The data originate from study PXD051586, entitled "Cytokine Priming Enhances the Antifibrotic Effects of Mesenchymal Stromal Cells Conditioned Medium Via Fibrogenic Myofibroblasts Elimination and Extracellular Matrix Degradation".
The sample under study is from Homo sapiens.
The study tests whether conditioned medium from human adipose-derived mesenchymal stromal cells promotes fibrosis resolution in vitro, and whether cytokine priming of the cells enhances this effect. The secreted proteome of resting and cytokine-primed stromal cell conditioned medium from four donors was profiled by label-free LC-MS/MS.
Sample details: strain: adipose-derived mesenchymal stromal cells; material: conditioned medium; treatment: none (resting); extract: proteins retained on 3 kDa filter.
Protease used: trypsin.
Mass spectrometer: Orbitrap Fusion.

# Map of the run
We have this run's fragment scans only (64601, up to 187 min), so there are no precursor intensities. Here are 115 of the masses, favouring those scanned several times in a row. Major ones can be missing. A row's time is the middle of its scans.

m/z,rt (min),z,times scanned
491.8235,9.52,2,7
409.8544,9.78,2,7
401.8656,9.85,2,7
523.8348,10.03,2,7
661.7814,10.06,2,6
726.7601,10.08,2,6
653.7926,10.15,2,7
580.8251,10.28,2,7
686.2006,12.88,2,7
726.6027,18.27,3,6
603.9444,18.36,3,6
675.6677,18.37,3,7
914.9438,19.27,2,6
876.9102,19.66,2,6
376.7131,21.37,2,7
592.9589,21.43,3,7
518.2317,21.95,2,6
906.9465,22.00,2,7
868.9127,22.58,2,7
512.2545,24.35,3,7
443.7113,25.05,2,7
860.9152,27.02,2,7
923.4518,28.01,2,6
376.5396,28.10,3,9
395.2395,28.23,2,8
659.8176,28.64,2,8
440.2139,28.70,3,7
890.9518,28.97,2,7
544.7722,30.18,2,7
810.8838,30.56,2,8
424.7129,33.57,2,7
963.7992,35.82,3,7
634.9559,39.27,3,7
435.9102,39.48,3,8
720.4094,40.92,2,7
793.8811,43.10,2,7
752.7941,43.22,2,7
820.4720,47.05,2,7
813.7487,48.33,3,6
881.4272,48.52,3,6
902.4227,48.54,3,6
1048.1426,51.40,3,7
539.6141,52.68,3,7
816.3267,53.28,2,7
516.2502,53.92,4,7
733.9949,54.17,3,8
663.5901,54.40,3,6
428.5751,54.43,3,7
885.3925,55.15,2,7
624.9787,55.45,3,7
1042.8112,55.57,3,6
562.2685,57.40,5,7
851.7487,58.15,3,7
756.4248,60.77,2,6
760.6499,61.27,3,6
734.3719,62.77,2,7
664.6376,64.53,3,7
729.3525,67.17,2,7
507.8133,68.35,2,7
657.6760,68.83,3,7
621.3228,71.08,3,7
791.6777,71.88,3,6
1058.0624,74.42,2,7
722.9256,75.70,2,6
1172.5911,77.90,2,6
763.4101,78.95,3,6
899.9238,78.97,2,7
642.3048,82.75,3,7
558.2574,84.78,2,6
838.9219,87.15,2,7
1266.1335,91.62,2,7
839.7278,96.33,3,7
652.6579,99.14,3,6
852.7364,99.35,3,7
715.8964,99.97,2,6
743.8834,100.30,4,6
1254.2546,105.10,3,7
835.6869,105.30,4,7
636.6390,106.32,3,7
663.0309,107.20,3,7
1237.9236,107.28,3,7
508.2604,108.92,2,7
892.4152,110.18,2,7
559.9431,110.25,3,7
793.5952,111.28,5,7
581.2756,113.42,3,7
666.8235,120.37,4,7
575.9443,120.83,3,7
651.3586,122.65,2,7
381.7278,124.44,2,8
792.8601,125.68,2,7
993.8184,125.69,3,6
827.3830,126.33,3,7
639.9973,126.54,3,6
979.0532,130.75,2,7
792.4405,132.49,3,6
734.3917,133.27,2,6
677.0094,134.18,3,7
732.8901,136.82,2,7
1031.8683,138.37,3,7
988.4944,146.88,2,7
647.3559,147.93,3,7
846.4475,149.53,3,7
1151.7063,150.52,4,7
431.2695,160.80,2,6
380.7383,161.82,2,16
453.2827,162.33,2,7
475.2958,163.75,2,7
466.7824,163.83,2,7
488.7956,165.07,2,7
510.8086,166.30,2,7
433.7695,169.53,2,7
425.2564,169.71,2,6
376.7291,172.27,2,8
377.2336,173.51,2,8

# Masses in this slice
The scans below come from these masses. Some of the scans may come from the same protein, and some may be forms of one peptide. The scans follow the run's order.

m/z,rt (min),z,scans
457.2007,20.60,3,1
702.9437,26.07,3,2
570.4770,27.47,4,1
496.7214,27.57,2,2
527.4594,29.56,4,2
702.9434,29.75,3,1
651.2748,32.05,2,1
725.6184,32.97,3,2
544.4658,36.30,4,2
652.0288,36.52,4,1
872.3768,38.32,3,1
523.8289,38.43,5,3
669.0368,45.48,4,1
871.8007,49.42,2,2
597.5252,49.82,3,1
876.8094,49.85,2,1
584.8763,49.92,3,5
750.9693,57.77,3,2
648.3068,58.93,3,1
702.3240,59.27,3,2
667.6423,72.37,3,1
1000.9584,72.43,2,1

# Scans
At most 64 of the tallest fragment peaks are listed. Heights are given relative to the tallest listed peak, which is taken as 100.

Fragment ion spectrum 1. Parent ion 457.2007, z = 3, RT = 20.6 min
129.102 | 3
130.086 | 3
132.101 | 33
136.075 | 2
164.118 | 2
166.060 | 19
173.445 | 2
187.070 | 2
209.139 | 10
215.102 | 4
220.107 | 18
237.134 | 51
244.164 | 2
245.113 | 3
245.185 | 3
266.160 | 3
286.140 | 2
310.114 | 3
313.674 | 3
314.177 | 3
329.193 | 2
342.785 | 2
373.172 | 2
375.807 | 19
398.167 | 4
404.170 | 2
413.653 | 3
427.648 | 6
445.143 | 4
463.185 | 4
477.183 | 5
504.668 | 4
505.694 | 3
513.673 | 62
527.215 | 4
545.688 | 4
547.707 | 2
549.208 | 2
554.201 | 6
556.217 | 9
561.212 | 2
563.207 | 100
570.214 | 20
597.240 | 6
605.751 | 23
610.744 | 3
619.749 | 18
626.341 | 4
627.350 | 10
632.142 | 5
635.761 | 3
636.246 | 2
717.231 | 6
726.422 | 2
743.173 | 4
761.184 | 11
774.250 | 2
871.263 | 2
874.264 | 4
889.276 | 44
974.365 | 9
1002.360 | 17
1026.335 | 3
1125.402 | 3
Sequences that fit:
1) VHKEC[Carboxymethyl]C[Carboxymethyl]HGDLL 99%
From: Albumin (ALB, P02769, Bos taurus), a common contaminant
Labelled peaks: {"132.101": "y1+", "209.139": "a2+", "237.134": "b2+", "245.185": "y2+", "286.140": "GDL internal", "310.114": "HGD internal", "477.183": "b7++", "505.694": "b8++", "554.201": "b9-H2O++", "556.217": "HKEC[Carboxymethyl] internal", "563.207": "b9++", "610.744": "b10-H2O++", "619.749": "b10++", "635.761": "y10++", "1125.402": "b9+"}

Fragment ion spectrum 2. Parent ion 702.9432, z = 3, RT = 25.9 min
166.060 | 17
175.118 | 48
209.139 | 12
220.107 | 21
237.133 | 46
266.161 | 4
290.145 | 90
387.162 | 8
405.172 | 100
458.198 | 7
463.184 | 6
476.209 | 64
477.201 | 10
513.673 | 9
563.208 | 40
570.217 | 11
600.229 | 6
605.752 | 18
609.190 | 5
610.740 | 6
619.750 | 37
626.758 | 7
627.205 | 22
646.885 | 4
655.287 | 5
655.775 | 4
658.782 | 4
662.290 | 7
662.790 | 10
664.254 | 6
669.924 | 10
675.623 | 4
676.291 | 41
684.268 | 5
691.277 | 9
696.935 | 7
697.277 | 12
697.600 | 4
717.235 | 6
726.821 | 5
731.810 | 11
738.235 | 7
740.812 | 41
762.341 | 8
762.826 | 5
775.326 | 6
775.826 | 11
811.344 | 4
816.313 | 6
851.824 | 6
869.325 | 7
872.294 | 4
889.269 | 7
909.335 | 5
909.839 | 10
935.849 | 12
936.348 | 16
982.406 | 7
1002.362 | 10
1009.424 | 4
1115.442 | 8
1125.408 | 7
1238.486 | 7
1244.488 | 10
Compared with scan 1, this peptide measures about 737.23 Da heavier. Shared peaks include scan 1's b2+, b9+, b9++ and b10++. Moved by the same mass: scan 1's y1+ to 869.325 (y7+ here), y2+ to 982.406 (y8+ here).
Sequences that fit:
1) VHKEC[Carboxymethyl]C[Carboxymethyl]HGDLLEC[Trioxidation]ADDR 90%
From: Albumin (ALB, P02769, Bos taurus), a common contaminant
Labelled peaks: {"175.118": "y1+", "209.139": "a2+", "237.133": "b2+", "266.161": "HK internal", "290.145": "y2+", "387.162": "y3-H2O+", "405.172": "y3+", "458.198": "y4-H2O+", "476.209": "y4+", "563.208": "b9++", "609.190": "y5-H2O+", "610.740": "b10-H2O++", "619.750": "b10++", "627.205": "y5+", "655.287": "b5+", "669.924": "y16+++", "676.291": "b11++", "696.935": "p-H2O+++", "697.277": "p-NH3+++", "731.810": "b12-H2O++", "738.235": "y6-H2O+", "740.812": "b12++", "816.313": "b6+", "851.824": "b14++", "869.325": "y7+", "909.335": "b15++", "909.839": "b15++ iso1", "935.849": "y15++", "936.348": "y15++ iso1", "982.406": "y8+", "1125.408": "b9+", "1238.486": "b10+"}

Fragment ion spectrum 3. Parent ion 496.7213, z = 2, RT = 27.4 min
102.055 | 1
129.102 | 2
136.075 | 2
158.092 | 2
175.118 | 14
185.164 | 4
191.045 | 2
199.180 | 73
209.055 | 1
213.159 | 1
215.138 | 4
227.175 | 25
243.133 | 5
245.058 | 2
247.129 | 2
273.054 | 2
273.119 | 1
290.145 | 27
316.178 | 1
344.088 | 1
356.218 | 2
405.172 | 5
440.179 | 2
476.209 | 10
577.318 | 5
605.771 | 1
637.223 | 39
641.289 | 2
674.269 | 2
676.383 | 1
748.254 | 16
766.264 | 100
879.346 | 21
Compared with scan 2, this peptide measures about 1114.38 Da lighter. Shared peaks include scan 2's y1+, y2+, y3+ and y4+.
Sequences that fit:
1) LLEC[Carboxymethyl]ADDR 99%
From: Albumin (ALB, P02769, Bos taurus), a common contaminant
Labelled peaks: {"102.055": "E immonium", "158.092": "y1-NH3+", "175.118": "y1+", "199.180": "a2+", "215.138": "LE-CO internal", "227.175": "b2+", "243.133": "LE internal", "273.119": "y2-NH3+", "290.145": "y2+", "356.218": "b3+", "405.172": "y3+", "440.179": "y7++", "476.209": "y4+", "637.223": "y5+", "748.254": "y6-H2O+", "766.264": "y6+", "879.346": "y7+"}

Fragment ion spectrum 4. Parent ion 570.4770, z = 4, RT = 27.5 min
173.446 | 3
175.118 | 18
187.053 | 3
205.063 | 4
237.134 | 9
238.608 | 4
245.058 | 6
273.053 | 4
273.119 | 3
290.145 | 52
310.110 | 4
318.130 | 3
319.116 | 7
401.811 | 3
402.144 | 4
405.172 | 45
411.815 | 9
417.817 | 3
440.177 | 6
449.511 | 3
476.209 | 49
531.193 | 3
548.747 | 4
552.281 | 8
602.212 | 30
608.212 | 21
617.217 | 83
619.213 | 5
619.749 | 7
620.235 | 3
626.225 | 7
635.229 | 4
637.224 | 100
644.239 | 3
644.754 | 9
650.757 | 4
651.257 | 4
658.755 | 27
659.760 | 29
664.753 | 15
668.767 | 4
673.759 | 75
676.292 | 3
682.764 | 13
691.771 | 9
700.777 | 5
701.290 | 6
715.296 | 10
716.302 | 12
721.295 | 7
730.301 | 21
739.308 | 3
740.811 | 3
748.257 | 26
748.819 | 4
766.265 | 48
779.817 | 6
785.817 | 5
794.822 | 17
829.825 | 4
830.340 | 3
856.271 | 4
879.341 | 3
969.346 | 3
Compared with scan 2, this peptide measures about 172.07 Da heavier. Recurring here: that scan's b2+, y1+, y2+, y3+ and y4+.
Sequences that fit:
1) VHK[Hex]EC[Carboxymethyl]C[Carboxymethyl]HGDLLEC[Carboxymethyl]ADDR 80%
From: Albumin (ALB, P02769, Bos taurus), a common contaminant, if the peptide is right
Labelled peaks: {"175.118": "y1+", "237.134": "b2+", "238.608": "y4++", "273.119": "b5+++", "290.145": "y2+", "310.110": "y5-H2O++", "319.116": "y5++", "405.172": "y3+", "440.177": "y7++", "476.209": "y4+", "619.213": "y5-H2O+", "635.229": "b9-H2O++", "637.224": "y5+", "644.239": "b9++", "691.771": "b10-H2O++", "700.777": "b10++", "748.257": "y6-H2O+", "766.265": "y6+", "879.341": "y7+"}

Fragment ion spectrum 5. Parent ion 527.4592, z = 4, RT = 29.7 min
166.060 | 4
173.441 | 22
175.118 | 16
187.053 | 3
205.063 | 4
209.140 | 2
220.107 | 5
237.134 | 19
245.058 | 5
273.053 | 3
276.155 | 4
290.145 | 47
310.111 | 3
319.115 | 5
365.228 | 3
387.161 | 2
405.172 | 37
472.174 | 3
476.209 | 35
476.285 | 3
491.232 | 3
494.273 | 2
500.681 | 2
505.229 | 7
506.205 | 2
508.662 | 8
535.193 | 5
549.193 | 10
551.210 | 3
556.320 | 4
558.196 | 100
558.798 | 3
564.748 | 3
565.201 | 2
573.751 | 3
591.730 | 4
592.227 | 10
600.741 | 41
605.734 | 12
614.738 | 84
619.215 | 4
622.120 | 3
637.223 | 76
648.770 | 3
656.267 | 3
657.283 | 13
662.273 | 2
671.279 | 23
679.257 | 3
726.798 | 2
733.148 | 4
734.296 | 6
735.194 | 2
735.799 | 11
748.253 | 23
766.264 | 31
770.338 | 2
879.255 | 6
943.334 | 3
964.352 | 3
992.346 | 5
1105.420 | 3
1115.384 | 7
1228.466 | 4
The same neutral mass as scan 2, in a different charge state, but 4 min later. A modification may sit on another residue here, which would move the fragments between the two sites. The peaks in common include scan 2's b2+, y1+, y2+, y3+ and y4+.
Sequences that fit:
1) VHKEC[Trioxidation]C[Carboxymethyl]HGDLLEC[Carboxymethyl]ADDR 85%
From: Albumin (ALB, P02769, Bos taurus), a common contaminant
Labelled peaks: {"175.118": "y1+", "209.140": "a2+", "237.134": "b2+", "290.145": "y2+", "310.111": "y5-H2O++", "319.115": "y5++", "365.228": "b3+", "387.161": "y3-H2O+", "405.172": "y3+", "472.174": "b7++", "476.209": "y4+", "494.273": "b4+", "500.681": "b8++", "549.193": "b9-H2O++", "558.196": "b9++", "605.734": "b10-H2O++", "614.738": "b10++", "619.215": "y5-H2O+", "637.223": "y5+", "662.273": "b11-H2O++", "671.279": "b11++", "726.798": "b12-H2O++", "735.799": "b12++", "748.253": "y6-H2O+", "766.264": "y6+", "943.334": "b7+", "1115.384": "b9+", "1228.466": "b10+"}

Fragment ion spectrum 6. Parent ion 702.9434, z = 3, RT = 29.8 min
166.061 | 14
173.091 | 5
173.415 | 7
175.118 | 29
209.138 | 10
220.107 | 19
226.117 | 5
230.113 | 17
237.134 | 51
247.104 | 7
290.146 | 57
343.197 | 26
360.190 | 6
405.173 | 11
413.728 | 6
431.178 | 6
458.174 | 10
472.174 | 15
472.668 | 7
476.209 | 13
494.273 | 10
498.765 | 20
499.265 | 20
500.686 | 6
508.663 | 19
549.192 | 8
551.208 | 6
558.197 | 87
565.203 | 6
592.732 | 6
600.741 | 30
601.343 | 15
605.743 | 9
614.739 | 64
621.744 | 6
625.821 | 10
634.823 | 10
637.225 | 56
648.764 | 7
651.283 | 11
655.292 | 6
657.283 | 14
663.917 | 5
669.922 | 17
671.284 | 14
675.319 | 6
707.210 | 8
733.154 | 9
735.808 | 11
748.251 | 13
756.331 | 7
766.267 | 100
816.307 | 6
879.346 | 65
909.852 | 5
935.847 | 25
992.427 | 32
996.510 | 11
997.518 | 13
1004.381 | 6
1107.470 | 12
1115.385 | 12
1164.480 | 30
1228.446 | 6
Same precursor as scan 2, but 4 min later. A modification may sit on another residue here, which would move the fragments between the two sites. The peaks in common include that scan's b2+, b5+, y1+, y2+, y3+, y4+, y15++ and y16+++.
Sequences that fit:
1) VHKEC[Carboxymethyl]C[Trioxidation]HGDLLEC[Carboxymethyl]ADDR 90%
From: Albumin (ALB, P02769, Bos taurus), a common contaminant
Labelled peaks: {"175.118": "y1+", "209.138": "a2+", "237.134": "b2+", "290.146": "y2+", "405.173": "y3+", "431.178": "y7-H2O++", "472.174": "b7++", "476.209": "y4+", "494.273": "b4+", "500.686": "b8++", "549.192": "b9-H2O++", "558.197": "b9++", "605.743": "b10-H2O++", "614.739": "b10++", "637.225": "y5+", "651.283": "y11++", "655.292": "b5+", "669.922": "y16+++", "671.284": "b11++", "735.808": "b12++", "748.251": "y6-H2O+", "766.267": "y6+", "816.307": "b13++", "879.346": "y7+", "935.847": "y15++", "992.427": "y8+", "1004.381": "y16++", "1107.470": "y9+", "1115.385": "b9+", "1164.480": "y10+"}

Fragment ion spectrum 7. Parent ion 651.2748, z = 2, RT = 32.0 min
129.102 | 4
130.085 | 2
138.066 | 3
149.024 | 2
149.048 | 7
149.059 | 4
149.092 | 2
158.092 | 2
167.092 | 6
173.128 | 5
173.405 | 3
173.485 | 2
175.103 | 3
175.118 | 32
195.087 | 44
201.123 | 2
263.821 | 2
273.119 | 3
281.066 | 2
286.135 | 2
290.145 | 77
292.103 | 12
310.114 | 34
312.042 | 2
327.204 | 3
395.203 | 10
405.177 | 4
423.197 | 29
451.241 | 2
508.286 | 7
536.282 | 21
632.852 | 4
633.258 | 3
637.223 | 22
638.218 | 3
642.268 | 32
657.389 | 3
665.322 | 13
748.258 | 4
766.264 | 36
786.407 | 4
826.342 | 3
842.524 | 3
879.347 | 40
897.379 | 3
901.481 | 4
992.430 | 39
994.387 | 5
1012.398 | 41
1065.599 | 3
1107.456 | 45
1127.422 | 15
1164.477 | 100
Relative to scan 3, the neutral mass is about 309.11 Da heavier. Shared peaks include scan 3's y1+, y2+, y5+, y6+ and y7+. Moved by the same mass: that scan's b2+ to 536.282 (b5+ here), b3+ to 665.322 (b6+ here).
Sequences that fit:
1) HGDLLEC[Carboxymethyl]ADDR 99%
From: Albumin (ALB, P02769, Bos taurus), a common contaminant
Labelled peaks: {"158.092": "y1-NH3+", "167.092": "a2+", "175.118": "y1+", "195.087": "b2+", "273.119": "y2-NH3+", "290.145": "y2+", "292.103": "b3-H2O+", "310.114": "b3+", "395.203": "a4+", "423.197": "b4+", "508.286": "a5+", "536.282": "b5+", "637.223": "y5+", "642.268": "p-H2O++", "665.322": "b6+", "748.258": "y6-H2O+", "766.264": "y6+", "826.342": "b7+", "879.347": "y7+", "897.379": "b8+", "992.430": "y8+", "994.387": "b9-H2O+", "1012.398": "b9+", "1107.456": "y9+", "1127.422": "b10+", "1164.477": "y10+"}

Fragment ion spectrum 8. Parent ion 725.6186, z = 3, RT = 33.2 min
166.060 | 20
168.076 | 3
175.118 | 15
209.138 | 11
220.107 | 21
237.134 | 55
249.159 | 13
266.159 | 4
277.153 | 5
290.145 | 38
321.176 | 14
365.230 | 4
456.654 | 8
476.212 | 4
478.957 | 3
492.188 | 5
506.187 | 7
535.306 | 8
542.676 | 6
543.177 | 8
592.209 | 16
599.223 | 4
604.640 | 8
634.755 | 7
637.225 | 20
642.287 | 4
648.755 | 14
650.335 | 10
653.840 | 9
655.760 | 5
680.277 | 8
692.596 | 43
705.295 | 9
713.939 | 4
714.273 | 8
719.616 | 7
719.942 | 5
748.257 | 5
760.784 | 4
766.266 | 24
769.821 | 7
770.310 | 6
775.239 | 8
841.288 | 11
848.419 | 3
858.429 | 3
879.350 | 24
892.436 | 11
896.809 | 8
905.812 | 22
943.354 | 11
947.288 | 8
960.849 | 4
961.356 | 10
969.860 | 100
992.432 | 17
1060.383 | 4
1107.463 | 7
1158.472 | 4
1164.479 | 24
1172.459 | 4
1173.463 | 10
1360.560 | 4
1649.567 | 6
Sequences that fit: not identified

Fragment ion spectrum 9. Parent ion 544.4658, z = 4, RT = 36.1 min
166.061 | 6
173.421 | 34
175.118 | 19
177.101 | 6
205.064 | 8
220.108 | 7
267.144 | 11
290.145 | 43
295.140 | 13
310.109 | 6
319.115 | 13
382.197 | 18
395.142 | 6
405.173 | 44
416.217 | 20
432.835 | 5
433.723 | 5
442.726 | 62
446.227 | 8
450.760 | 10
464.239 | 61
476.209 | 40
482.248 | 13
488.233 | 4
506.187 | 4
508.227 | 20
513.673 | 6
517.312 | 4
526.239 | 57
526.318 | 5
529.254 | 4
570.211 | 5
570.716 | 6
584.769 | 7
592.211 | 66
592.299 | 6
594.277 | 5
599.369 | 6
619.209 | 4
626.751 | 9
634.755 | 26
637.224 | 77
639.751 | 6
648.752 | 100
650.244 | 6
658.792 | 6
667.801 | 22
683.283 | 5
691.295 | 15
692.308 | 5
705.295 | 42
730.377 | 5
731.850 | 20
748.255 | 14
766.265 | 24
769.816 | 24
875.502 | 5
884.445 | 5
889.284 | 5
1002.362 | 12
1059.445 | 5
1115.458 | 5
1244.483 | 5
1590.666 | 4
Sequences that fit:
1) VHK[Carboxymethyl]EC[Carboxymethyl]C[Carboxymethyl]HGDLLEC[Carboxymethyl]ADDR 50%
From: Albumin (ALB, P02769, Bos taurus), a common contaminant, if the peptide is right
Labelled peaks: {"175.118": "y1+", "290.145": "y2+", "310.109": "y5-H2O++", "319.115": "y5++", "395.142": "b9+++", "405.173": "y3+", "432.835": "b10+++", "476.209": "y4+", "506.187": "b7++", "592.211": "b9++", "619.209": "y5-H2O+", "637.224": "y5+", "639.751": "b10-H2O++", "648.752": "b10++", "705.295": "b11++", "748.255": "y6-H2O+", "766.265": "y6+", "769.816": "b12++"}

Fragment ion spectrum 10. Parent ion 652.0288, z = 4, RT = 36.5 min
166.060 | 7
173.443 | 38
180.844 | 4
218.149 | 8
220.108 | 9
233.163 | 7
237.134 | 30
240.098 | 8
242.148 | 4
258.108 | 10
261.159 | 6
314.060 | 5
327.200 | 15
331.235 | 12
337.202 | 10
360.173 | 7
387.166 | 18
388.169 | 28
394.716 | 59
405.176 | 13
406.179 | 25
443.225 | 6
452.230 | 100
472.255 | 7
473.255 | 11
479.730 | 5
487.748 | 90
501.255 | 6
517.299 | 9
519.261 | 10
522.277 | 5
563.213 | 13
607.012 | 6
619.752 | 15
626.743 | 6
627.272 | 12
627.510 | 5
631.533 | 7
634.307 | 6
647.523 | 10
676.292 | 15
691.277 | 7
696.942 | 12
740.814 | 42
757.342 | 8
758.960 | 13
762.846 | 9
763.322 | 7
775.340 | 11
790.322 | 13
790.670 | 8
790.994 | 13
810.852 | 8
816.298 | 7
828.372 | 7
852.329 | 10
Relative to scan 2, this peptide measures about 498.28 Da heavier. The peaks in common include that scan's b2+, b6+, b9++, b10++, b11++ and b12++.
Sequences that fit:
1) VHKEC[Carboxymethyl]C[Carboxymethyl]HGDLLEC[Trioxidation]ADDRADLAK 85%
From: Albumin (ALB, P02769, Bos taurus), a common contaminant
Labelled peaks: {"218.149": "y2+", "237.134": "b2+", "331.235": "y3+", "337.202": "y6++", "394.716": "y7++", "443.225": "y8-H2O++", "452.230": "y8++", "487.748": "y9++", "517.299": "y5+", "563.213": "b9++", "619.752": "b10++", "647.523": "p-H2O++++", "676.292": "b11++", "696.942": "b17+++", "740.814": "b12++", "758.960": "b19+++", "790.322": "y20+++", "816.298": "b6+"}

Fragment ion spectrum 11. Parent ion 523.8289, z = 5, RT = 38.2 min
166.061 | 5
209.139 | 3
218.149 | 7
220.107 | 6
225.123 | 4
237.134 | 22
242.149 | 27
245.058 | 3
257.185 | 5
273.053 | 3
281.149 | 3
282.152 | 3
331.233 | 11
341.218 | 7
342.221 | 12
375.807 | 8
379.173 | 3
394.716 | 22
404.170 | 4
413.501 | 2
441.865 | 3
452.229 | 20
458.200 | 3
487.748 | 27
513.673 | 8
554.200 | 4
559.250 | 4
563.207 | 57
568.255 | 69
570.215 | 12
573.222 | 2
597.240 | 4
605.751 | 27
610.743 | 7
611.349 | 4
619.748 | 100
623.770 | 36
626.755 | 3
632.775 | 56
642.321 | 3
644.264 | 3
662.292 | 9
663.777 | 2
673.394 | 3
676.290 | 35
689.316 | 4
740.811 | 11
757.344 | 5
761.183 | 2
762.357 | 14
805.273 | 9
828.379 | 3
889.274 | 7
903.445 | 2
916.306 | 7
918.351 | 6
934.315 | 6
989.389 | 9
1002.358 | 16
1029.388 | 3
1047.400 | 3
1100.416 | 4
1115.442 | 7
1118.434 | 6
Relative to scan 10, the neutral mass is about 10.02 Da heavier. The peaks in common include that scan's b10++, b11++, b12++, y2+, y3+, y7++, y8++ and y9++.
Sequences that fit:
1) VHKEC[Carboxymethyl]C[Carboxymethyl]HGDLLEC[Carboxymethyl]ADDRADLAK 99%
From: Albumin (ALB, P02769, Bos taurus), a common contaminant
Labelled peaks: {"209.139": "a2+", "218.149": "y2+", "237.134": "b2+", "331.233": "y3+", "375.807": "b9+++", "379.173": "y10+++", "394.716": "y7++", "413.501": "b10+++", "452.229": "y8++", "458.200": "ADDR internal", "487.748": "y9++", "554.200": "b9-H2O++", "559.250": "y10-H2O++", "563.207": "b9++", "568.255": "y10++", "610.743": "b10-H2O++", "619.748": "b10++", "623.770": "y11-H2O++", "632.775": "y11++", "673.394": "y6+", "676.290": "b11++", "689.316": "y12++", "740.811": "b12++", "903.445": "y8+"}

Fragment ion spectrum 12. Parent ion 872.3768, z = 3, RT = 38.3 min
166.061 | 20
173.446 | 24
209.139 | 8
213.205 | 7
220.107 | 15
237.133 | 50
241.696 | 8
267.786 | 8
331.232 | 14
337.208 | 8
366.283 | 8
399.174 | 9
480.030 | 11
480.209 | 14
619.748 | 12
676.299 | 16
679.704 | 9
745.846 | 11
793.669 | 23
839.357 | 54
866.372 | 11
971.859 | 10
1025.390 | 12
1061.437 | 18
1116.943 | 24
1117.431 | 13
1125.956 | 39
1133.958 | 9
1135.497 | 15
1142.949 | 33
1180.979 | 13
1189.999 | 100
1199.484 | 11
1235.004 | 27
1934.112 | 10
The same neutral mass as scan 11, in a different charge state and at about the same time. Shared peaks include scan 11's b2+, b10++, b11++ and y3+.
Sequences that fit:
1) VHKEC[Carboxymethyl]C[Carboxymethyl]HGDLLEC[Carboxymethyl]ADDRADLAK 90%
From: Albumin (ALB, P02769, Bos taurus), a common contaminant
Labelled peaks: {"209.139": "a2+", "237.133": "b2+", "331.232": "y3+", "337.208": "y6++", "619.748": "b10++", "676.299": "b11++", "793.669": "y20+++", "866.372": "p-H2O+++", "971.859": "b16++", "1061.437": "y18++", "1116.943": "y19-H2O++", "1117.431": "y19-NH3++", "1125.956": "y19++", "1133.958": "b19-H2O++", "1135.497": "y10+", "1142.949": "b19++", "1180.979": "y20-H2O++", "1189.999": "y20++", "1199.484": "b20++", "1235.004": "b21++"}

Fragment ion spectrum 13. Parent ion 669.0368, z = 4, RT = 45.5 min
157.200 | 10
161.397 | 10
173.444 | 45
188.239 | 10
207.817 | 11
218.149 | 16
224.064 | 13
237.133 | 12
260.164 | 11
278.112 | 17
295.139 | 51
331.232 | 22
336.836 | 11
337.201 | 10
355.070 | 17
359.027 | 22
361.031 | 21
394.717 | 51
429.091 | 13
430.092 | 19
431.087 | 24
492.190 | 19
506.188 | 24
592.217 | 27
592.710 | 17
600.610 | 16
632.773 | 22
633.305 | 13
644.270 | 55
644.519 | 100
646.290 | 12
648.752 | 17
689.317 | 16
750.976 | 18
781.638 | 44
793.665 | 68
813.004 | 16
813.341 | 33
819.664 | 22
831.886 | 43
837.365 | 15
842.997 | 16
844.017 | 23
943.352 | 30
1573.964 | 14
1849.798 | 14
Sequences that fit:
1) VHK[Carboxymethyl]EC[Carboxymethyl]C[Carboxymethyl]HGDLLEC[Carboxymethyl]ADDRADLAK 25%
From: Albumin (ALB, P02769, Bos taurus), a common contaminant, if the peptide is right
Labelled peaks: {"218.149": "y2+", "237.133": "b2+", "331.232": "y3+", "337.201": "y6++", "394.717": "y7++", "506.188": "b7++", "592.217": "b9++", "600.610": "y16+++", "632.773": "y11++", "644.270": "y21++++", "644.519": "y21++++ iso1", "648.752": "b10++", "689.317": "y12++", "750.976": "y19+++", "781.638": "b19+++", "813.004": "y20+++", "813.341": "y20+++ iso1", "831.886": "y15++", "842.997": "b21+++", "943.352": "b15++"}

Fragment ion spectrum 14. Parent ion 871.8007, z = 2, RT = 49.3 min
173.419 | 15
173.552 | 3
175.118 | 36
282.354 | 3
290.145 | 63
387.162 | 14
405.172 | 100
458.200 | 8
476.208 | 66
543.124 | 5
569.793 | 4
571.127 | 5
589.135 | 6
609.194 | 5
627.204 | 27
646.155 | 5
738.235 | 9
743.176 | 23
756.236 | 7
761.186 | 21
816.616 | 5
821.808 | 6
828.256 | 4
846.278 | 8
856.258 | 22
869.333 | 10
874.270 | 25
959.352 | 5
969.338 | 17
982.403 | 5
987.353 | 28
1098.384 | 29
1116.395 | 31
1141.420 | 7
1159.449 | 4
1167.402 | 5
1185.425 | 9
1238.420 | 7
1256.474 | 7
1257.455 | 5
Compared with scan 5, this peptide measures about 364.22 Da lighter. Shared peaks include that scan's y1+, y2+, y3+ and y4+.
Sequences that fit:
1) EC[Carboxymethyl]C[Carboxymethyl]HGDLLEC[Trioxidation]ADDR 90%
From: Albumin (ALB, P02769, Bos taurus), a common contaminant
Labelled peaks: {"175.118": "y1+", "290.145": "y2+", "387.162": "y3-H2O+", "405.172": "y3+", "458.200": "y4-H2O+", "476.208": "y4+", "571.127": "b4-H2O+", "589.135": "b4+", "609.194": "y5-H2O+", "627.204": "y5+", "646.155": "b5+", "738.235": "y6-H2O+", "743.176": "b6-H2O+", "756.236": "y6+", "761.186": "b6+", "846.278": "a7+", "856.258": "b7-H2O+", "869.333": "y7+", "874.270": "b7+", "959.352": "a8+", "969.338": "b8-H2O+", "982.403": "y8+", "987.353": "b8+", "1098.384": "b9-H2O+", "1116.395": "b9+"}

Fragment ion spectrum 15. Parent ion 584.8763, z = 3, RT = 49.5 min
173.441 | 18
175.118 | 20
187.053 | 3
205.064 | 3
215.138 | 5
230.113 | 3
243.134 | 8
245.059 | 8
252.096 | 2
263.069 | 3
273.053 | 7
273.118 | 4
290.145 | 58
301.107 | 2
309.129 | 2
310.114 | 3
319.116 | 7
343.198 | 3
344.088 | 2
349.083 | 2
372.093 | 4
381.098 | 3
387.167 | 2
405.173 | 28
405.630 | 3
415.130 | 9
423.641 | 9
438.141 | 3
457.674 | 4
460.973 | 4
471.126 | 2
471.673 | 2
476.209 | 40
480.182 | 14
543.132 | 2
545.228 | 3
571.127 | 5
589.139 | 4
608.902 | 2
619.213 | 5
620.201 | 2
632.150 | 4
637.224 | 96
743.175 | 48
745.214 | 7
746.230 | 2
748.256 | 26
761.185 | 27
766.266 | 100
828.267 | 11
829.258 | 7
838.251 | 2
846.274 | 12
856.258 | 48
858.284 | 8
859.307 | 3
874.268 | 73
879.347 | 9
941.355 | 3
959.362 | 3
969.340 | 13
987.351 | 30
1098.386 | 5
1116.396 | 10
Compared with scan 14, this peptide measures about 10.02 Da heavier. Recurring here: that scan's b6+, b7+, b8+, b9+, y1+, y2+, y3+ and y4+. Shifted by that mass: scan 14's y5+ to 637.224, y6+ to 766.266, y7+ to 879.347.
Sequences that fit:
1) EC[Carboxymethyl]C[Carboxymethyl]HGDLLEC[Carboxymethyl]ADDR 99%
From: Albumin (ALB, P02769, Bos taurus), a common contaminant
Labelled peaks: {"175.118": "y1+", "215.138": "LE-CO internal", "243.134": "LE internal", "263.069": "a2+", "273.053": "b2-H2O+", "273.118": "y2-NH3+", "290.145": "y2+", "310.114": "y5-H2O++", "319.116": "y5++", "372.093": "b6-H2O++", "381.098": "b6++", "405.173": "y3+", "471.126": "C[Carboxymethyl]HGD internal", "476.209": "y4+", "545.228": "y9-H2O++", "571.127": "b4-H2O+", "589.139": "b4+", "619.213": "y5-H2O+", "620.201": "y5-NH3+", "637.224": "y5+", "743.175": "b6-H2O+", "748.256": "y6-H2O+", "761.185": "b6+", "766.266": "y6+", "846.274": "a7+", "856.258": "b7-H2O+", "874.268": "b7+", "879.347": "y7+", "959.362": "a8+", "969.340": "b8-H2O+", "987.351": "b8+", "1098.386": "b9-H2O+", "1116.396": "b9+"}

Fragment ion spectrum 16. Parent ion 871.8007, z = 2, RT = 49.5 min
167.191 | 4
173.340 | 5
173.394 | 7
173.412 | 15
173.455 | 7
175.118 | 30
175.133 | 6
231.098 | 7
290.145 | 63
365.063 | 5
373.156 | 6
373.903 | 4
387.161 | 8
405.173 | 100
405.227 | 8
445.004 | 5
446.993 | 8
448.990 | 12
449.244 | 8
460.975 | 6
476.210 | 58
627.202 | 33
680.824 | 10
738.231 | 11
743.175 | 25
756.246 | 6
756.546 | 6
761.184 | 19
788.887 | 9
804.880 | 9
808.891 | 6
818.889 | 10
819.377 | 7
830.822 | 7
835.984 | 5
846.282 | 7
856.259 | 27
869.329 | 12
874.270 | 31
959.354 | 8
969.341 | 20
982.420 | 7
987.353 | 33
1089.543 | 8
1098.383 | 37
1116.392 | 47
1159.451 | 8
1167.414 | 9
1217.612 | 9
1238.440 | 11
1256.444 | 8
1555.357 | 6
Same precursor as scan 14 and at about the same time. The peaks in common include scan 14's y1+, y2+, y3+, y4+, y5+, y6+, y7+ and y8+.
Sequences that fit:
1) EC[Carboxymethyl]C[Carboxymethyl]HGDLLEC[Trioxidation]ADDR 90%
From: Albumin (ALB, P02769, Bos taurus), a common contaminant
Labelled peaks: {"175.118": "y1+", "290.145": "y2+", "387.161": "y3-H2O+", "405.173": "y3+", "476.210": "y4+", "627.202": "y5+", "738.231": "y6-H2O+", "743.175": "b6-H2O+", "756.246": "y6+", "761.184": "b6+", "856.259": "b7-H2O+", "869.329": "y7+", "874.270": "b7+", "959.354": "a8+", "969.341": "b8-H2O+", "982.420": "y8+", "987.353": "b8+", "1098.383": "b9-H2O+", "1116.392": "b9+"}

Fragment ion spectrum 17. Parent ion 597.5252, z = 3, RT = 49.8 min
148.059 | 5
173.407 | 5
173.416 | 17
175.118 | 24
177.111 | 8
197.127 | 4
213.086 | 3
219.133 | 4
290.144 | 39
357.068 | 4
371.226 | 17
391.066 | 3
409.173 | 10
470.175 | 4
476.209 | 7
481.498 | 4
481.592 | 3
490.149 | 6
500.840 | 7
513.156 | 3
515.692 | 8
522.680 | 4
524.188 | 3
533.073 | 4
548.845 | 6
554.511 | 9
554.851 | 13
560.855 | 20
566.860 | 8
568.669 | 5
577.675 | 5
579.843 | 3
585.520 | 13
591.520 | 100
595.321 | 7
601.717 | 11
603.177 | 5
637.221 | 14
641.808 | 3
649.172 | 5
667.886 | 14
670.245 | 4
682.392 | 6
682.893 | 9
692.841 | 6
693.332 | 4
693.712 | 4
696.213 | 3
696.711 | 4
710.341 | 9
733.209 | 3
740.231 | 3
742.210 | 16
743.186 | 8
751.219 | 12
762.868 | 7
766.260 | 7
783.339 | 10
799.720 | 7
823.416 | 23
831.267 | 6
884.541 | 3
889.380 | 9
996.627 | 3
Relative to scan 15, the neutral mass is about 37.95 Da heavier. Recurring here: scan 15's y1+, y2+, y4+, y5+ and y6+.
Sequences that fit:
1) EC[Carboxymethyl]C[Carboxymethyl]HGDLLEC[Carboxymethyl]ADDR plus a calcium ion in place of two protons (+37.947 Da), site not determined 90%
From: Albumin (ALB, P02769, Bos taurus), a common contaminant
Labelled peaks: {"175.118": "y1+", "290.144": "y2+", "391.066": "b6-H2O++", "476.209": "y4+", "500.840": "y12+++", "513.156": "b8++", "554.511": "y13+++", "568.669": "b9-H2O++", "577.675": "b9++", "591.520": "p-H2O+++", "601.717": "y10++", "637.221": "y5+", "649.172": "b10-H2O++", "670.245": "y11++", "693.712": "b11++", "742.210": "b12-H2O++", "751.219": "b12++", "766.260": "y6+", "799.720": "b13-H2O++", "831.267": "y13++"}

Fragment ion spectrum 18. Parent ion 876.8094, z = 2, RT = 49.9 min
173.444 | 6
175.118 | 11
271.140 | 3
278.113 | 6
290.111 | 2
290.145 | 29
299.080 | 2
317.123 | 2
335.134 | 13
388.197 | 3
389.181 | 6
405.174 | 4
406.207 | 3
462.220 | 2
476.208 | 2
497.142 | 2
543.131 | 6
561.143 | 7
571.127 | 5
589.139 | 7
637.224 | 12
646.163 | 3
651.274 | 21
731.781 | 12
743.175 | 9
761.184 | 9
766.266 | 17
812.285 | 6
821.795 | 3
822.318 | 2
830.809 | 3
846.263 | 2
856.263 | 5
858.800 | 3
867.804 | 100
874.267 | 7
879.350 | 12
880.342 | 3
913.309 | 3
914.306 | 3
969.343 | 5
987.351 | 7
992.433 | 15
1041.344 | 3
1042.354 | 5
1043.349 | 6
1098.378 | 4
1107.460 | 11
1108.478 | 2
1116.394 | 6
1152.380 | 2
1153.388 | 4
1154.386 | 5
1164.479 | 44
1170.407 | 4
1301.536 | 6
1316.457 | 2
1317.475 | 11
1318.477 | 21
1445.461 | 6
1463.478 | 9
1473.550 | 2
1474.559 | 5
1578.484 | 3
The same neutral mass as scan 15, at another charge and at about the same time. The peaks in common include that scan's b9+, y1+, y2+, y3+, y4+, y5+, y6+ and y7+.
Sequences that fit:
1) EC[Carboxymethyl]C[Carboxymethyl]HGDLLEC[Carboxymethyl]ADDR 99%
From: Albumin (ALB, P02769, Bos taurus), a common contaminant
Labelled peaks: {"175.118": "y1+", "290.145": "y2+", "299.080": "C[Carboxymethyl]H internal", "405.174": "y3+", "476.208": "y4+", "561.143": "a4+", "571.127": "b4-H2O+", "589.139": "b4+", "637.224": "y5+", "646.163": "b5+", "651.274": "y11++", "731.781": "y12++", "743.175": "b6-H2O+", "761.184": "b6+", "766.266": "y6+", "812.285": "y13++", "856.263": "b7-H2O+", "867.804": "p-H2O++", "874.267": "b7+", "879.350": "y7+", "969.343": "b8-H2O+", "987.351": "b8+", "992.433": "y8+", "1098.378": "b9-H2O+", "1107.460": "y9+", "1116.394": "b9+", "1164.479": "y10+", "1301.536": "y11+", "1445.461": "b12-H2O+", "1463.478": "b12+", "1578.484": "b13+"}

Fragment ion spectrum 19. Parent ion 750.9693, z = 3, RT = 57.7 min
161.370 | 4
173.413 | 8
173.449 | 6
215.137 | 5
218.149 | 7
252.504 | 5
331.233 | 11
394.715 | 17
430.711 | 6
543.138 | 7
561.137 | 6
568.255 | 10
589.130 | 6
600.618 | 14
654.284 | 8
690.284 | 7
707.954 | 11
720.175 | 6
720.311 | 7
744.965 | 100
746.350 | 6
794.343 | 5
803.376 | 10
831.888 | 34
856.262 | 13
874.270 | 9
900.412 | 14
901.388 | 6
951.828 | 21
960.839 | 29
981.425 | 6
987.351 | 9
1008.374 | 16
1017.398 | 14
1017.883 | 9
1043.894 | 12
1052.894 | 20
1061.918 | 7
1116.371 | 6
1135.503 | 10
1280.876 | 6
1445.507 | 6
Relative to scan 11, this peptide measures about 364.22 Da lighter. Shared peaks include that scan's y2+, y3+, y7++ and y10++.
Sequences that fit:
1) EC[Carboxymethyl]C[Carboxymethyl]HGDLLEC[Carboxymethyl]ADDRADLAK 99%
From: Albumin (ALB, P02769, Bos taurus), a common contaminant
Labelled peaks: {"218.149": "y2+", "331.233": "y3+", "394.715": "y7++", "568.255": "y10++", "589.130": "b4+", "654.284": "y17+++", "707.954": "y18+++", "744.965": "p-H2O+++", "803.376": "y14++", "831.888": "y15++", "856.262": "b7-H2O+", "874.270": "b7+", "900.412": "y16++", "951.828": "b16-H2O++", "960.839": "b16++", "987.351": "b8+", "1008.374": "b17-H2O++", "1043.894": "b18-H2O++", "1052.894": "b18++", "1135.503": "y10+"}

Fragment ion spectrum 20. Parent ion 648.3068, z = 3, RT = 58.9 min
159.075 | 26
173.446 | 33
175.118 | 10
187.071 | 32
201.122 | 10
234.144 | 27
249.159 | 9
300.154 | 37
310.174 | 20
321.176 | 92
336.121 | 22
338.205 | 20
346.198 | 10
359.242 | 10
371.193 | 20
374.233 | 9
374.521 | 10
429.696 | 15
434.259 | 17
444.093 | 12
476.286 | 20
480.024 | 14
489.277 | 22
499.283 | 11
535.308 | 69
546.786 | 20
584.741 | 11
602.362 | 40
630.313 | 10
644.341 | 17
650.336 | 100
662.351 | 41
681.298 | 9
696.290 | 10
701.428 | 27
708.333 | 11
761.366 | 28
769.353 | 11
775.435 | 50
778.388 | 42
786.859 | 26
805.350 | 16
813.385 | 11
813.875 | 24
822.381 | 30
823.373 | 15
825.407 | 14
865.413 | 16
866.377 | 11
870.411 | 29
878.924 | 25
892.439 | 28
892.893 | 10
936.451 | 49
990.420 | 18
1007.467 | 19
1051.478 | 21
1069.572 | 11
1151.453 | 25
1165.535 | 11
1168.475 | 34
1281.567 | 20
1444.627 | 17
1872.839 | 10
Sequences that fit:
1) ADLAKYIC[Carboxymethyl]DNQDTISSK 99%
From: Albumin (ALB, P02769, Bos taurus), a common contaminant
Labelled peaks: {"159.075": "a2+", "187.071": "b2+", "201.122": "IS internal", "234.144": "y2+", "300.154": "b3+", "321.176": "y3+", "371.193": "b4+", "434.259": "y4+", "476.286": "LAKY internal", "499.283": "b5+", "535.308": "y5+", "584.741": "y10++", "644.341": "b6-H2O+", "650.336": "y6+", "662.351": "b6+", "696.290": "b12-NH3++", "761.366": "y7-NH3+", "775.435": "b7+", "778.388": "y7+", "786.859": "y13++", "813.385": "y14-H2O++", "813.875": "y14-NH3++", "822.381": "y14++", "870.411": "y15-NH3++", "878.924": "y15++", "892.439": "y8+", "936.451": "b8+", "1007.467": "y9+", "1051.478": "b9+", "1151.453": "y10-NH3+", "1165.535": "b10+", "1168.475": "y10+", "1281.567": "y11+", "1444.627": "y12+"}

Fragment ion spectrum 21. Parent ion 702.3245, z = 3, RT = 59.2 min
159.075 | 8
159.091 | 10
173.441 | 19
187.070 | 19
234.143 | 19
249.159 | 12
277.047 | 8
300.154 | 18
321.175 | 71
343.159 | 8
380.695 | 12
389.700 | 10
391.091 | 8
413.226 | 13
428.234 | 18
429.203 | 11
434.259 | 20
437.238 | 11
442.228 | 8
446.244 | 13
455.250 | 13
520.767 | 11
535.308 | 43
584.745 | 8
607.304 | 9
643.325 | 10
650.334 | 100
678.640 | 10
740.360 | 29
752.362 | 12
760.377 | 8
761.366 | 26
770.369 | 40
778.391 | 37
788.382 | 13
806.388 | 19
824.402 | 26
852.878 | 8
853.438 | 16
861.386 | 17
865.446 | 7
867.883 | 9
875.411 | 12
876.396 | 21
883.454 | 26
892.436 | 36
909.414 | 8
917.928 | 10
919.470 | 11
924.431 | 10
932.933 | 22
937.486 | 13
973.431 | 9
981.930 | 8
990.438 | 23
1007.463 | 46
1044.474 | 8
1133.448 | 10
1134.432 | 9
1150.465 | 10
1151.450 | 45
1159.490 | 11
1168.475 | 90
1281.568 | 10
Against scan 20, this peptide measures about 162.05 Da heavier. Shared peaks include that scan's y5+, y6+, y7+, y8+, y9+, y10+, y10++ and y11+. Shifted by that mass, divided by the ion's charge: that scan's b6+ to 824.402, b7+ to 937.486, y13++ to 867.883.
Sequences that fit:
1) ADLAK[Hex]YIC[Carboxymethyl]DNQDTISSK 90%
From: Albumin (ALB, P02769, Bos taurus), a common contaminant
Labelled peaks: {"159.075": "a2+", "187.070": "b2+", "234.143": "y2+", "277.047": "C[Carboxymethyl]D internal", "300.154": "b3+", "321.175": "y3+", "380.695": "y7-H2O++", "389.700": "y7++", "391.091": "C[Carboxymethyl]DN internal", "434.259": "y4+", "535.308": "y5+", "584.745": "y10++", "643.325": "b5-H2O+", "650.334": "y6+", "678.640": "y16+++", "760.377": "y7-H2O+", "761.366": "y7-NH3+", "778.391": "y7+", "806.388": "b6-H2O+", "824.402": "b6+", "867.883": "y13++", "875.411": "y8-NH3+", "892.436": "y8+", "919.470": "b7-H2O+", "937.486": "b7+", "990.438": "y9-NH3+", "1007.463": "y9+", "1150.465": "y10-H2O+", "1151.450": "y10-NH3+", "1168.475": "y10+", "1281.568": "y11+"}

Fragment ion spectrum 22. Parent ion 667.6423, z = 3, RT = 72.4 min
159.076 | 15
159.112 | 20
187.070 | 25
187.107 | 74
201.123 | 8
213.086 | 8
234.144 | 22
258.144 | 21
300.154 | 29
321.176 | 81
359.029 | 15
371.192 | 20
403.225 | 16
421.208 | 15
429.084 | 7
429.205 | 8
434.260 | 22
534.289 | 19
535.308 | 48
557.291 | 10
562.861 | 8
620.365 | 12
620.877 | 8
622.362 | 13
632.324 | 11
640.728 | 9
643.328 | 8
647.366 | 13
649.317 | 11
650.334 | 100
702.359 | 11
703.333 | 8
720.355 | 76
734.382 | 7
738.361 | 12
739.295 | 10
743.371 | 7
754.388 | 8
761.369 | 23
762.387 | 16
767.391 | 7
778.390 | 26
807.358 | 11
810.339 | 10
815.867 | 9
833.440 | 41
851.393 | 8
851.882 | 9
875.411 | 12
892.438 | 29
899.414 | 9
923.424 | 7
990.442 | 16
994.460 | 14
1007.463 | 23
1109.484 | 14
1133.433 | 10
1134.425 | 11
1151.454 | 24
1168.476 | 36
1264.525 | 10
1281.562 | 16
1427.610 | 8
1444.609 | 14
Against scan 20, the neutral mass is about 58.01 Da heavier. The peaks in common include that scan's y5+, y6+, y7+, y8+, y9+, y10+, y11+ and y12+. Moved by the same mass: scan 20's b5+ to 557.291, b6+ to 720.355, b7+ to 833.440, b8+ to 994.460, b9+ to 1109.484.
Sequences that fit:
1) ADLAK[Carboxymethyl]YIC[Carboxymethyl]DNQDTISSK 75%
From: Albumin (ALB, P02769, Bos taurus), a common contaminant, if the peptide is right
Labelled peaks: {"159.076": "a2+", "187.070": "b2+", "201.123": "IS internal", "234.144": "y2+", "258.144": "AK[Carboxymethyl] internal", "300.154": "b3+", "321.176": "y3+", "371.192": "b4+", "421.208": "AK[Carboxymethyl]Y internal", "434.260": "y4+", "534.289": "LAK[Carboxymethyl]Y internal", "535.308": "y5+", "557.291": "b5+", "632.324": "y6-H2O+", "650.334": "y6+", "703.333": "b6-NH3+", "720.355": "b6+", "761.369": "y7-NH3+", "778.390": "y7+", "807.358": "y13-NH3++", "815.867": "y13++", "833.440": "b7+", "851.393": "y14++", "875.411": "y8-NH3+", "892.438": "y8+", "899.414": "y15-NH3++", "990.442": "y9-NH3+", "994.460": "b8+", "1007.463": "y9+", "1109.484": "b9+", "1151.454": "y10-NH3+", "1168.476": "y10+", "1264.525": "y11-NH3+", "1281.562": "y11+", "1427.610": "y12-NH3+", "1444.609": "y12+"}

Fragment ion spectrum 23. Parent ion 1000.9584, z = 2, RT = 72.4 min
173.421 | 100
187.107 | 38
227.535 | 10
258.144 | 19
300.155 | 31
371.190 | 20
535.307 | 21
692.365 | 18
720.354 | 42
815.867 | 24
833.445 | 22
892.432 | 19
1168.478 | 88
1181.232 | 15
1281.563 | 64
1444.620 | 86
Sequences that fit:
1) ADLAK[Carboxymethyl]YIC[Carboxymethyl]DNQDTISSK 40%
From: Albumin (ALB, P02769, Bos taurus), a common contaminant, if the peptide is right
Labelled peaks: {"258.144": "AK[Carboxymethyl] internal", "300.155": "b3+", "371.190": "b4+", "535.307": "y5+", "720.354": "b6+", "815.867": "y13++", "833.445": "b7+", "892.432": "y8+", "1168.478": "y10+", "1281.563": "y11+", "1444.620": "y12+"}

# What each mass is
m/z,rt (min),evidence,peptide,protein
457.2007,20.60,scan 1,VHKEC[Carboxymethyl]C[Carboxymethyl]HGDLL,"ALB of Bos taurus, a contaminant"
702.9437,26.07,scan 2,VHKEC[Carboxymethyl]C[Carboxymethyl]HGDLLEC[Trioxidation]ADDR,"ALB of Bos taurus, a contaminant"
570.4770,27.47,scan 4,VHK[Hex]EC[Carboxymethyl]C[Carboxymethyl]HGDLLEC[Carboxymethyl]ADDR (uncertain),"ALB of Bos taurus, a contaminant, if the peptide is right"
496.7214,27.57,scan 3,LLEC[Carboxymethyl]ADDR,"ALB of Bos taurus, a contaminant"
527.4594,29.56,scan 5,VHKEC[Trioxidation]C[Carboxymethyl]HGDLLEC[Carboxymethyl]ADDR,"ALB of Bos taurus, a contaminant"
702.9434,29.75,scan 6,VHKEC[Carboxymethyl]C[Trioxidation]HGDLLEC[Carboxymethyl]ADDR,"ALB of Bos taurus, a contaminant"
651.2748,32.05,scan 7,HGDLLEC[Carboxymethyl]ADDR,"ALB of Bos taurus, a contaminant"
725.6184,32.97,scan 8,unassigned,-
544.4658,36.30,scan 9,VHK[Carboxymethyl]EC[Carboxymethyl]C[Carboxymethyl]HGDLLEC[Carboxymethyl]ADDR (only a guess),"ALB of Bos taurus, a contaminant, if the peptide is right"
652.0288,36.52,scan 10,VHKEC[Carboxymethyl]C[Carboxymethyl]HGDLLEC[Trioxidation]ADDRADLAK,"ALB of Bos taurus, a contaminant"
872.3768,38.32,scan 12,VHKEC[Carboxymethyl]C[Carboxymethyl]HGDLLEC[Carboxymethyl]ADDRADLAK,"ALB of Bos taurus, a contaminant"
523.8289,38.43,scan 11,VHKEC[Carboxymethyl]C[Carboxymethyl]HGDLLEC[Carboxymethyl]ADDRADLAK,"ALB of Bos taurus, a contaminant"
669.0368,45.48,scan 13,VHK[Carboxymethyl]EC[Carboxymethyl]C[Carboxymethyl]HGDLLEC[Carboxymethyl]ADDRADLAK (only a guess),"ALB of Bos taurus, a contaminant, if the peptide is right"
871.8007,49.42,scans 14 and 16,EC[Carboxymethyl]C[Carboxymethyl]HGDLLEC[Trioxidation]ADDR,"ALB of Bos taurus, a contaminant"
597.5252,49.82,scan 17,"EC[Carboxymethyl]C[Carboxymethyl]HGDLLEC[Carboxymethyl]ADDR and a calcium ion in place of two protons (+37.947 Da), position not fixed by the fragments","ALB of Bos taurus, a contaminant"
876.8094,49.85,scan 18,EC[Carboxymethyl]C[Carboxymethyl]HGDLLEC[Carboxymethyl]ADDR,"ALB of Bos taurus, a contaminant"
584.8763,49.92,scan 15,EC[Carboxymethyl]C[Carboxymethyl]HGDLLEC[Carboxymethyl]ADDR,"ALB of Bos taurus, a contaminant"
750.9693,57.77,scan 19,EC[Carboxymethyl]C[Carboxymethyl]HGDLLEC[Carboxymethyl]ADDRADLAK,"ALB of Bos taurus, a contaminant"
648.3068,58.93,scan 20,ADLAKYIC[Carboxymethyl]DNQDTISSK,"ALB of Bos taurus, a contaminant"
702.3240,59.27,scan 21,ADLAK[Hex]YIC[Carboxymethyl]DNQDTISSK,"ALB of Bos taurus, a contaminant"
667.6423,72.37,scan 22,ADLAK[Carboxymethyl]YIC[Carboxymethyl]DNQDTISSK (uncertain),"ALB of Bos taurus, a contaminant, if the peptide is right"
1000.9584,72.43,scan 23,ADLAK[Carboxymethyl]YIC[Carboxymethyl]DNQDTISSK (only a guess),"ALB of Bos taurus, a contaminant, if the peptide is right"

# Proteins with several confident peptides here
- Scans 1, 2, 3, 5, 6, 7, 10, 11, 12, 14, 15, 16, 17, 18, 19, 20 and 21: 8 peptides of Albumin (ALB, P02769, Bos taurus), a common contaminant. These scans cover residues 264-297 of its 607 residues. Scans 4, 9, 13, 22 and 23 may belong here too.